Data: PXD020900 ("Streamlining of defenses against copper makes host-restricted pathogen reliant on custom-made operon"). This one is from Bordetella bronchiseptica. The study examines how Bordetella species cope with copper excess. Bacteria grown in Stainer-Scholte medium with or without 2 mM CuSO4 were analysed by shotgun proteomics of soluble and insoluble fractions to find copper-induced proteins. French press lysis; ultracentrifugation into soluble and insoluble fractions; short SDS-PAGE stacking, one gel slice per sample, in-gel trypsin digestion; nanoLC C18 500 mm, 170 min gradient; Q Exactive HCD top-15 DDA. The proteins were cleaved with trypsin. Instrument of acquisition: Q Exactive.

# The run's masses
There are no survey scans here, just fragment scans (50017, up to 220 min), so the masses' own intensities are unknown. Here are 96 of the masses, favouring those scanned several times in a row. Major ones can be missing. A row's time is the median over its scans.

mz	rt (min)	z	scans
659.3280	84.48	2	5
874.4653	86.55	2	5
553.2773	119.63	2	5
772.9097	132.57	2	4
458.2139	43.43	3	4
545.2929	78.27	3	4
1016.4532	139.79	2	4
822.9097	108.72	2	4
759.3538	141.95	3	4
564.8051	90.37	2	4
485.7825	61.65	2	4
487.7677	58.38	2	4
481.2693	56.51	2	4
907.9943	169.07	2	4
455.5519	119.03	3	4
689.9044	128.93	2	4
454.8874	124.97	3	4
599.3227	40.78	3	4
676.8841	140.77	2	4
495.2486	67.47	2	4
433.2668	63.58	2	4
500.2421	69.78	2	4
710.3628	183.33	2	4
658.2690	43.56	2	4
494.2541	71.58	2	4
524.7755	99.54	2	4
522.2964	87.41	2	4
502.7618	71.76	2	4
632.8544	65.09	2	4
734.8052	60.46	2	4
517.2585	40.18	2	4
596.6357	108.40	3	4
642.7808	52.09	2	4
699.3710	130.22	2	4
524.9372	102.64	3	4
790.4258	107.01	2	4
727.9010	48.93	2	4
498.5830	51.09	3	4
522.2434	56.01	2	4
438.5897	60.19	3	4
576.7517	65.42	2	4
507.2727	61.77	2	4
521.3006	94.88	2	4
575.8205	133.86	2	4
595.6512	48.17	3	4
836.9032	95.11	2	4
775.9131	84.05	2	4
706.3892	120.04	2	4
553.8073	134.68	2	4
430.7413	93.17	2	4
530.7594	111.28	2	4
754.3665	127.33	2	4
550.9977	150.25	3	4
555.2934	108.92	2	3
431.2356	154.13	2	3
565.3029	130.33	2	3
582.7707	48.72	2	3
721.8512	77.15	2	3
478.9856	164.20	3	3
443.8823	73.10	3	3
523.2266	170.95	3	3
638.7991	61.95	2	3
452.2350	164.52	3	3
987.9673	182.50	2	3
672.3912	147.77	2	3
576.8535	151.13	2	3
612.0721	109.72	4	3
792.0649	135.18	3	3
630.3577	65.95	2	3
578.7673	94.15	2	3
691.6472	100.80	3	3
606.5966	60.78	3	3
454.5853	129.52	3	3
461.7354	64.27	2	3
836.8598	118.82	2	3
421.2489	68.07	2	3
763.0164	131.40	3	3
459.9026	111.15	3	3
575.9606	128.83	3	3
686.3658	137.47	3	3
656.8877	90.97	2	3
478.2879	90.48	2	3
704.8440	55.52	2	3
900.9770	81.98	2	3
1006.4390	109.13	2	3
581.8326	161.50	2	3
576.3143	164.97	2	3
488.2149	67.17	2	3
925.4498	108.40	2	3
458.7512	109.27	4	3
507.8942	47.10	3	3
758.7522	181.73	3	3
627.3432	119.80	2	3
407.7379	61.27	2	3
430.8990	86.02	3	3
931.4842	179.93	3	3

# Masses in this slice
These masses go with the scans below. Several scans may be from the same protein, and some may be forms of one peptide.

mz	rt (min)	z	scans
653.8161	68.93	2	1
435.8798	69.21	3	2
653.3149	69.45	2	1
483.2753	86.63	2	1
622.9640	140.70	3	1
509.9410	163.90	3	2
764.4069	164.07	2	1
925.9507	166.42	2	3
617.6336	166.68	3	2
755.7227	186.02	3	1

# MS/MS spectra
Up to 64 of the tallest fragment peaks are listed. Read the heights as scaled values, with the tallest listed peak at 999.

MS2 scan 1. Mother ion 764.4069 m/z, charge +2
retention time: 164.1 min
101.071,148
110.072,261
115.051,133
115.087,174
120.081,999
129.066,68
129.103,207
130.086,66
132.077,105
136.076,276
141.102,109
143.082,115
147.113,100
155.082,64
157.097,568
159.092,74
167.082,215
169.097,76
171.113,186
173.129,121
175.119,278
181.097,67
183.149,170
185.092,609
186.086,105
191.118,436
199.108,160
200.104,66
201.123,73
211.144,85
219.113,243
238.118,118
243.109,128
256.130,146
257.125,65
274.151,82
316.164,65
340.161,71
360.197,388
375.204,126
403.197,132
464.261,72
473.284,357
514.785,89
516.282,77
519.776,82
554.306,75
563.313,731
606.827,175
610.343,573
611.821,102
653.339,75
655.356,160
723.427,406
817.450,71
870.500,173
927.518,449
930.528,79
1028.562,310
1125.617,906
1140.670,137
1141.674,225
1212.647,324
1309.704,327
Best match: FAPSPTGFLHLGGAR
Match probability: 99%
Source protein: Glutamate--tRNA ligase (gltX, Q7WFA9)
Annotation: 175.119 [y1] | 360.197 [y4] | 473.284 [y5] | 610.343 [y6] | 723.427 [y7] | 870.500 [y8] | 927.518 [y9] | 464.261 [y9(2+)] | 1028.562 [y10] | 514.785 [y10(2+)] | 1125.617 [y11] | 563.313 [y11(2+)] | 1212.647 [y12] | 606.827 [y12(2+)] | 1309.704 [y13] | 655.356 [y13(2+)] | 219.113 [b2] | 316.164 [b3] | 403.197 [b4] | 554.306 [y11-18(2+)] | 191.118 [a2] | 375.204 [a4] | 101.071 [internal GA-28] | 115.051 [internal GG] | 129.066 [internal GA] | 141.102 [internal AP-28] | 157.097 [internal PS-28] | 167.082 [internal PS-18] | 169.097 [internal AP] | 171.113 [internal LG] | 181.097 [internal PT-18] | 185.092 [internal PS] | 186.086 [internal GGA] | 199.108 [internal PT] | 238.118 [internal APS-18] | 256.130 [internal APS] | 516.282 [internal PTGFL] | 653.339 [internal PTGFLH] | 110.072 [immonium H] | 120.081 [immonium F]

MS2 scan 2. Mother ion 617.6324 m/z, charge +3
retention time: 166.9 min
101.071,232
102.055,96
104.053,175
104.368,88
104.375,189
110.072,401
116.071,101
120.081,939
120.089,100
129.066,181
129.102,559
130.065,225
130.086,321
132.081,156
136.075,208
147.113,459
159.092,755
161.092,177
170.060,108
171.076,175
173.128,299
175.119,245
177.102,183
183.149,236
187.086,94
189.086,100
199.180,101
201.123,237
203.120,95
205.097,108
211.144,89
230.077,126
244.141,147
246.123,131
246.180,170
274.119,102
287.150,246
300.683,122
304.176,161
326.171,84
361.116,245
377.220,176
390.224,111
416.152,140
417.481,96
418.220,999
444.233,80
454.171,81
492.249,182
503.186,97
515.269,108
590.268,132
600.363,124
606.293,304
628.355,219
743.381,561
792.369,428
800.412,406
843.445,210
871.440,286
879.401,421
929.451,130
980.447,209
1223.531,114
Best match: FRNPIDGATSWNDMVK
Match probability: 99%
Source protein: Glutamate--tRNA ligase (gltX, Q7WFA9)
Annotation: 147.113 [y1] | 246.180 [y2] | 377.220 [y3] | 492.249 [y4] | 606.293 [y5] | 792.369 [y6] | 879.401 [y7] | 980.447 [y8] | 1223.531 [y11] | 304.176 [b2] | 418.220 [b3] | 515.269 [b4] | 628.355 [b5] | 743.381 [b6] | 800.412 [b7] | 871.440 [b8] | 129.102 [y1-18] | 130.086 [y1-17] | 287.150 [b2-17] | 390.224 [a3] | 600.363 [a5] | 843.445 [a8] | 101.071 [internal GA-28] | 129.066 [internal GA] | 161.092 [internal TS-28] | 171.076 [internal TS-18] | 183.149 [internal PI-28] | 189.086 [internal TS] | 211.144 [internal PI] | 230.077 [internal ND] | 246.123 [internal SW-28] | 274.119 [internal SW] | 326.171 [internal PID] | 361.116 [internal NDM] | 416.152 [internal WND] | 503.186 [internal SWND] | 104.053 [immonium M] | 120.081 [immonium F] | 159.092 [immonium W]

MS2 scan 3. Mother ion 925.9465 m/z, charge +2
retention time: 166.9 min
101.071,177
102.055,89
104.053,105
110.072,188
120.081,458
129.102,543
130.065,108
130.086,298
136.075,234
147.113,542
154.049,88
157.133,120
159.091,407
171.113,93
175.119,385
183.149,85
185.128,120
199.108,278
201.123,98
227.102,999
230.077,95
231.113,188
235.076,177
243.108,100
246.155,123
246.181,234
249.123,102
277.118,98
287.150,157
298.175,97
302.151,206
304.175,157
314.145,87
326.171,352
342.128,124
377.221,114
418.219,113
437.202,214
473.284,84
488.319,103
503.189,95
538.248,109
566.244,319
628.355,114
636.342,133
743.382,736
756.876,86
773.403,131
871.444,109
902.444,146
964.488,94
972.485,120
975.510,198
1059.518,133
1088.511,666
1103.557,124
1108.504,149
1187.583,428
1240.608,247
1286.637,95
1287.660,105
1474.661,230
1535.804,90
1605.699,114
Same neutral mass as scan 2, in a different charge state and at about the same time. The peaks in common include scan 2's b2, b3, b5, b6, b8, y1, y2 and y3.
Best match: FRNPIDGATSWNDMVK
Match probability: 99%
Source protein: Glutamate--tRNA ligase (gltX, Q7WFA9)
Annotation: 147.113 [y1] | 246.181 [y2] | 377.221 [y3] | 1108.504 [y10] | 304.175 [b2] | 418.219 [b3] | 628.355 [b5] | 743.382 [b6] | 871.444 [b8] | 972.485 [b9] | 1059.518 [b10] | 1474.661 [b13] | 1605.699 [b14] | 129.102 [y1-18] | 130.086 [y1-17] | 287.150 [b2-17] | 326.171 [internal PID] | 503.189 [internal SWND] | 104.053 [immonium M] | 120.081 [immonium F] | 159.091 [immonium W]

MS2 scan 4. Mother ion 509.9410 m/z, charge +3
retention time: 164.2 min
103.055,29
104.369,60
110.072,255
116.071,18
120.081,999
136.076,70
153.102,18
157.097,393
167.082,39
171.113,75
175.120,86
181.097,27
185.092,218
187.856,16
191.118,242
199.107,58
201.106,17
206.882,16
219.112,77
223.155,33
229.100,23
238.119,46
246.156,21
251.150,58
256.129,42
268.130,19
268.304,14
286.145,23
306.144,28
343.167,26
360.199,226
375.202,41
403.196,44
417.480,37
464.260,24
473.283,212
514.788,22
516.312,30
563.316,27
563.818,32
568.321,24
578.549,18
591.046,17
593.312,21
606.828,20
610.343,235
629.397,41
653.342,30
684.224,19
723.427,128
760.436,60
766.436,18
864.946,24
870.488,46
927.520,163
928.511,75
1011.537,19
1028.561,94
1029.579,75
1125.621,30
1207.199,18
The same neutral mass as scan 1, in a different charge state and at about the same time. Recurring here: scan 1's y8, y9, y9(2+), y10, y10(2+), y11, y11(2+) and y12(2+).
Best match: FAPSPTGFLHLGGAR
Match probability: 99%
Source protein: Glutamate--tRNA ligase (gltX, Q7WFA9)
Annotation: 175.120 [y1] | 246.156 [y2] | 360.199 [y4] | 473.283 [y5] | 610.343 [y6] | 723.427 [y7] | 870.488 [y8] | 927.520 [y9] | 464.260 [y9(2+)] | 1028.561 [y10] | 514.788 [y10(2+)] | 1125.621 [y11] | 563.316 [y11(2+)] | 606.828 [y12(2+)] | 219.112 [b2] | 403.196 [b4] | 286.145 [y3-17] | 343.167 [y4-17] | 593.312 [y6-17] | 1011.537 [y10-17] | 201.106 [b2-18] | 191.118 [a2] | 375.202 [a4] | 157.097 [internal PS-28] | 167.082 [internal PS-18] | 171.113 [internal LG] | 181.097 [internal PT-18] | 185.092 [internal PS] | 199.107 [internal PT] | 223.155 [internal LH-28] | 238.119 [internal APS-18] | 251.150 [internal LH] | 256.129 [internal APS] | 306.144 [internal TGF] | 653.342 [internal PTGFLH] | 110.072 [immonium H] | 120.081 [immonium F] | 563.818 [y11(2+) iso1]

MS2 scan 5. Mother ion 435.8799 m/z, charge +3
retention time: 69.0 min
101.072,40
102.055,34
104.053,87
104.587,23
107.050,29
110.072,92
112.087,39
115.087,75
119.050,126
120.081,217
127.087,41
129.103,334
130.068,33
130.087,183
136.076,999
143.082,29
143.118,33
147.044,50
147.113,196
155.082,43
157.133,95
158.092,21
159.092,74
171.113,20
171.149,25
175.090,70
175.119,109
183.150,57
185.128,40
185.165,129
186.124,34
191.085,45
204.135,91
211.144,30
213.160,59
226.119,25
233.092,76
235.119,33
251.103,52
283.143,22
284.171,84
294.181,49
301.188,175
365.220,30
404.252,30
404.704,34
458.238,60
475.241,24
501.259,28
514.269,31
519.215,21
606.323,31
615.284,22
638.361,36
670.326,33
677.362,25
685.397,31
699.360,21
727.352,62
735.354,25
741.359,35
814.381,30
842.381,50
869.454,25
Best match: YDGTWRPEPGK
Match probability: 99%
Source protein: Glutamate--tRNA ligase (gltX, Q7WFA9)
Annotation: 147.113 [y1] | 204.135 [y2] | 301.188 [y3] | 514.269 [y9(2+)] | 129.103 [y1-18] | 130.087 [y1-17] | 186.124 [y2-18] | 251.103 [a2] | 501.259 [internal GTWR] | 102.055 [immonium E] | 112.087 [immonium R-17] | 136.076 [immonium Y] | 159.092 [immonium W]

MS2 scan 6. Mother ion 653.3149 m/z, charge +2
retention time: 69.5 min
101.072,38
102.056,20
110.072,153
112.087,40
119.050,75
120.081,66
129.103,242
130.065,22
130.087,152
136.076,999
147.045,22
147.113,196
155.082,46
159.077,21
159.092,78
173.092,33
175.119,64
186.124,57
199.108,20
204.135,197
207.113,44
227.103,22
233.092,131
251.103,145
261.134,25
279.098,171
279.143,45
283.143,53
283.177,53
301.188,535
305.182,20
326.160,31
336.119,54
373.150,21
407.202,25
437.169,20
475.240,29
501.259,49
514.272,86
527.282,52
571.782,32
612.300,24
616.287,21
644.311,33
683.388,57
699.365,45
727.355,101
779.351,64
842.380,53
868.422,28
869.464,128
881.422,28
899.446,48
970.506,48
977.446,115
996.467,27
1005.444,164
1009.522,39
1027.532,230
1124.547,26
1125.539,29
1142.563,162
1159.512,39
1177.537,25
The same neutral mass as scan 5, at another charge. Shared peaks include scan 5's y1, y2, y3 and y9(2+).
Best match: YDGTWRPEPGK
Match probability: 99%
Source protein: Glutamate--tRNA ligase (gltX, Q7WFA9)
Annotation: 147.113 [y1] | 204.135 [y2] | 301.188 [y3] | 527.282 [y5] | 683.388 [y6] | 869.464 [y7] | 970.506 [y8] | 1027.532 [y9] | 514.272 [y9(2+)] | 1142.563 [y10] | 571.782 [y10(2+)] | 279.098 [b2] | 336.119 [b3] | 437.169 [b4] | 779.351 [b6] | 1005.444 [b8] | 1159.512 [b10] | 129.103 [y1-18] | 130.087 [y1-17] | 186.124 [y2-18] | 283.177 [y3-18] | 1009.522 [y9-18] | 1124.547 [y10-18] | 1125.539 [y10-17] | 251.103 [a2] | 977.446 [a8] | 644.311 [precursor-18(2+)] | 155.082 [internal PG] | 159.077 [internal GT] | 199.108 [internal PE-28] | 227.103 [internal PE] | 501.259 [internal GTWR] | 102.056 [immonium E] | 112.087 [immonium R-17] | 136.076 [immonium Y] | 159.092 [immonium W]

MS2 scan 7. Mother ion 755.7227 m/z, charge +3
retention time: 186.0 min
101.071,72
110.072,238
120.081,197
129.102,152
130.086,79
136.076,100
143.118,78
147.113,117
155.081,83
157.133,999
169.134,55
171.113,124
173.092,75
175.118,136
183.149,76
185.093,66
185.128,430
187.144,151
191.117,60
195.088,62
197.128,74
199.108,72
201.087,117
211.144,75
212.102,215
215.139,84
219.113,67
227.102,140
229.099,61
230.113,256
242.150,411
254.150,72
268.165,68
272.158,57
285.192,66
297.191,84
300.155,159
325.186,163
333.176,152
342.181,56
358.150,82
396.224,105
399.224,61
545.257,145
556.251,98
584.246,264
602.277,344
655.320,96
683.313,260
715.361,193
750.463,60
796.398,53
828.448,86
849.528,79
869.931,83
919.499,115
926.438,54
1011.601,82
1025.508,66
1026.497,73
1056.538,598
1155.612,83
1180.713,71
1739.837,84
Best match: ALGATLPEYGHVPMILGPDGEK
Match probability: 99%
Source protein: Glutamate--tRNA ligase (gltX, Q7WFA9)
Annotation: 147.113 [y1] | 333.176 [y3] | 545.257 [y5] | 602.277 [y6] | 715.361 [y7] | 828.448 [y8] | 1056.538 [y10] | 1155.612 [y11] | 869.931 [y16(2+)] | 185.128 [b2] | 242.150 [b3] | 129.102 [y1-18] | 130.086 [y1-17] | 396.224 [b5-18] | 157.133 [a2] | 143.118 [internal LG-28] | 155.081 [internal GP] | 169.134 [internal VP-28] | 171.113 [internal LG] | 173.092 [internal AT] | 183.149 [internal LP-28] | 187.144 [internal TL-28] | 195.088 [internal GH] | 197.128 [internal VP] | 199.108 [internal PE-28] | 211.144 [internal LP] | 212.102 [internal GAT-18] | 215.139 [internal TL] | 227.102 [internal PE] | 229.099 [internal PM] | 230.113 [internal GAT] | 268.165 [internal LGP] | 358.150 [internal YGH] | 584.246 [internal PEYGH] | 683.313 [internal PEYGHV] | 110.072 [immonium H] | 136.076 [immonium Y]

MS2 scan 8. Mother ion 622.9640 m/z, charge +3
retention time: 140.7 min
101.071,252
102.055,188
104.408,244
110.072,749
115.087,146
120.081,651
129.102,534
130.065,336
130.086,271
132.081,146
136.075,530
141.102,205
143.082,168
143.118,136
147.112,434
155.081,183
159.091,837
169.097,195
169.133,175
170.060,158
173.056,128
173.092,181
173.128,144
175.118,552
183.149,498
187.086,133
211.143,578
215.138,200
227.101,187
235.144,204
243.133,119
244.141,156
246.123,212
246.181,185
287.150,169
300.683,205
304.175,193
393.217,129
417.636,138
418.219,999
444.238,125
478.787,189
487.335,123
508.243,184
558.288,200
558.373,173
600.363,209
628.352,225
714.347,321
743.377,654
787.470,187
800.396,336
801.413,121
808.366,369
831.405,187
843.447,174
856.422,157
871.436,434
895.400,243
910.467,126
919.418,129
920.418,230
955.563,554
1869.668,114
Compared with scan 3, the neutral mass is about 15.99 Da heavier. Shared peaks include that scan's b2, b3, b5, b6, b8, y1 and y2. Shifted by that mass: that scan's y3 to 393.217.
Best match: FRNPIDGATSWNDM[Oxidation]VK
Match probability: 99%
Source protein: Glutamate--tRNA ligase (gltX, Q7WFA9)
Annotation: 147.112 [y1] | 246.181 [y2] | 393.217 [y3] | 508.243 [y4] | 808.366 [y6] | 895.400 [y7] | 304.175 [b2] | 418.219 [b3] | 628.352 [b5] | 743.377 [b6] | 800.396 [b7] | 871.436 [b8] | 129.102 [y1-18] | 130.086 [y1-17] | 558.288 [y5-64] | 287.150 [b2-17] | 600.363 [a5] | 843.447 [a8] | 120.081 [immonium F] | 159.091 [immonium W]

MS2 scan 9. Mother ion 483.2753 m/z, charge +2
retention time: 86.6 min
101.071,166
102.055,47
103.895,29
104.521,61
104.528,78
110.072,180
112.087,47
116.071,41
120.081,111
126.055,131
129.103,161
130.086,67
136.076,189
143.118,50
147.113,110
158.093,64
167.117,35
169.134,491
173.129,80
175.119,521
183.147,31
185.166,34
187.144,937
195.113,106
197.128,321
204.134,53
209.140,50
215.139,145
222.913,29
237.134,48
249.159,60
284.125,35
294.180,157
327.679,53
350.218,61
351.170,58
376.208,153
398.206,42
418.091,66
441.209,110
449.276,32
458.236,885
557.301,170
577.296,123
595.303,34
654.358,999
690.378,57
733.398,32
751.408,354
Best match: TLPPVPADR
Match probability: 99%
Source protein: Glutamate--tRNA ligase (gltX, Q7WFA9)
Annotation: 175.119 [y1] | 458.236 [y4] | 557.301 [y5] | 654.358 [y6] | 327.679 [y6(2+)] | 751.408 [y7] | 376.208 [y7(2+)] | 215.139 [b2] | 158.093 [y1-17] | 441.209 [y4-17] | 733.398 [y7-18] | 197.128 [b2-18] | 294.180 [b3-18] | 187.144 [a2] | 167.117 [internal PP-28] | 195.113 [internal PP] | 284.125 [internal PAD] | 577.296 [internal PPVPAD] | 112.087 [immonium R-17]

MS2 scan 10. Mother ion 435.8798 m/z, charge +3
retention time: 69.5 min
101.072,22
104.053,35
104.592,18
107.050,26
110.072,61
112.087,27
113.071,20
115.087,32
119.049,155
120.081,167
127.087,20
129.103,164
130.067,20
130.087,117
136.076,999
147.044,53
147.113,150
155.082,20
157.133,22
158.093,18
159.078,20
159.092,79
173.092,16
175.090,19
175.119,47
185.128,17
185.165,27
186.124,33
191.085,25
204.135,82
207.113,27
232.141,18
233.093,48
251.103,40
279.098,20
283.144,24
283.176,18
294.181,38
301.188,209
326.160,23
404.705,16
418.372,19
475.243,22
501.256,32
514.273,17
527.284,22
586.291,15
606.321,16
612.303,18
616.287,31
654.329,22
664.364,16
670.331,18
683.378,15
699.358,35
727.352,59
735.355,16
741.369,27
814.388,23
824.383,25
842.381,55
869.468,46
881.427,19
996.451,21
Same precursor as scan 5. The peaks in common include that scan's y1, y2, y3 and y9(2+).
Best match: YDGTWRPEPGK
Match probability: 99%
Source protein: Glutamate--tRNA ligase (gltX, Q7WFA9)
Annotation: 147.113 [y1] | 204.135 [y2] | 301.188 [y3] | 527.284 [y5] | 683.378 [y6] | 869.468 [y7] | 514.273 [y9(2+)] | 279.098 [b2] | 129.103 [y1-18] | 130.087 [y1-17] | 186.124 [y2-18] | 283.176 [y3-18] | 251.103 [a2] | 127.087 [internal PG-28] | 155.082 [internal PG] | 159.078 [internal GT] | 501.256 [internal GTWR] | 112.087 [immonium R-17] | 136.076 [immonium Y] | 159.092 [immonium W]

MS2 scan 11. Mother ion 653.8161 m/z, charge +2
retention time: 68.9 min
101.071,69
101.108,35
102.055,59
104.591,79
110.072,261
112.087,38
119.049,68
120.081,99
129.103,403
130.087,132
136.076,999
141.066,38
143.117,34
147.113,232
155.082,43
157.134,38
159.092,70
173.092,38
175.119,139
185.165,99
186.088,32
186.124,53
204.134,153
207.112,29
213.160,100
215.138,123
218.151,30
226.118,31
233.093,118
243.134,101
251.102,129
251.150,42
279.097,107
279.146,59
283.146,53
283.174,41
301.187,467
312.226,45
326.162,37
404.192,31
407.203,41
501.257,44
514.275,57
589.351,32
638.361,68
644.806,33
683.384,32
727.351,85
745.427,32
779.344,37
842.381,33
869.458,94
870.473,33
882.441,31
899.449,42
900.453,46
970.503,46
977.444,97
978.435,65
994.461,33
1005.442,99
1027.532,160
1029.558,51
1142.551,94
Best match: YDGTWRPEPGK via the M+1 peak
Match probability: 99%
Source protein: Glutamate--tRNA ligase (gltX, Q7WFA9)
Annotation: 147.113 [y1] | 204.134 [y2] | 301.187 [y3] | 683.384 [y6] | 869.458 [y7] | 970.503 [y8] | 1027.532 [y9] | 514.275 [y9(2+)] | 1142.551 [y10] | 279.097 [b2] | 779.344 [b6] | 1005.442 [b8] | 129.103 [y1-18] | 130.087 [y1-17] | 186.124 [y2-18] | 283.174 [y3-18] | 251.102 [a2] | 977.444 [a8] | 644.806 [precursor-17(2+)] | 155.082 [internal PG] | 501.257 [internal GTWR] | 101.108 [immonium K] | 102.055 [immonium E] | 112.087 [immonium R-17] | 136.076 [immonium Y] | 159.092 [immonium W]

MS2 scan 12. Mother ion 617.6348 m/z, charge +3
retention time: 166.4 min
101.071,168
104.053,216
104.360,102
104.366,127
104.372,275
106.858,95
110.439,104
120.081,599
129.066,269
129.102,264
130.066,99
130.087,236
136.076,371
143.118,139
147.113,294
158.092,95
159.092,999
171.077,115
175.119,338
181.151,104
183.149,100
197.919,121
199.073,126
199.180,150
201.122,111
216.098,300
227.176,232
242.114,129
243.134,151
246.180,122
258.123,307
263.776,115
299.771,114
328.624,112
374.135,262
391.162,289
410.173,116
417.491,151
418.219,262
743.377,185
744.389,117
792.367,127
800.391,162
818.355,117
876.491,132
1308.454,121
Same neutral mass as scan 3, at another charge. Shared peaks include scan 3's b3, b6, y1 and y2.
Best match: FRNPIDGATSWNDMVK
Match probability: 90%
Source protein: Glutamate--tRNA ligase (gltX, Q7WFA9)
Annotation: 147.113 [y1] | 246.180 [y2] | 792.367 [y6] | 418.219 [b3] | 743.377 [b6] | 800.391 [b7] | 129.102 [y1-18] | 130.087 [y1-17] | 104.053 [immonium M] | 120.081 [immonium F] | 159.092 [immonium W]

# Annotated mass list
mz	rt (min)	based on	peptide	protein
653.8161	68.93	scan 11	YDGTWRPEPGK via the M+1 peak	gltX
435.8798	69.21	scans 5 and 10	YDGTWRPEPGK	gltX
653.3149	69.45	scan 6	YDGTWRPEPGK	gltX
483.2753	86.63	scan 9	TLPPVPADR	gltX
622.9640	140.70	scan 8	FRNPIDGATSWNDM[Oxidation]VK	gltX
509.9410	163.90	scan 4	FAPSPTGFLHLGGAR	gltX
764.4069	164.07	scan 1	FAPSPTGFLHLGGAR	gltX
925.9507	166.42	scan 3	FRNPIDGATSWNDMVK	gltX
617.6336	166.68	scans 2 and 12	FRNPIDGATSWNDMVK	gltX
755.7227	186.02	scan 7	ALGATLPEYGHVPMILGPDGEK	gltX

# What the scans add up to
- Scans 1, 2, 3, 4, 5, 6, 7, 8, 9, 10, 11 and 12: 5 peptides of Glutamate--tRNA ligase (gltX, Q7WFA9). These scans cover residues 26-40, 140-159, 165-180 and 239-260 of its 481 residues.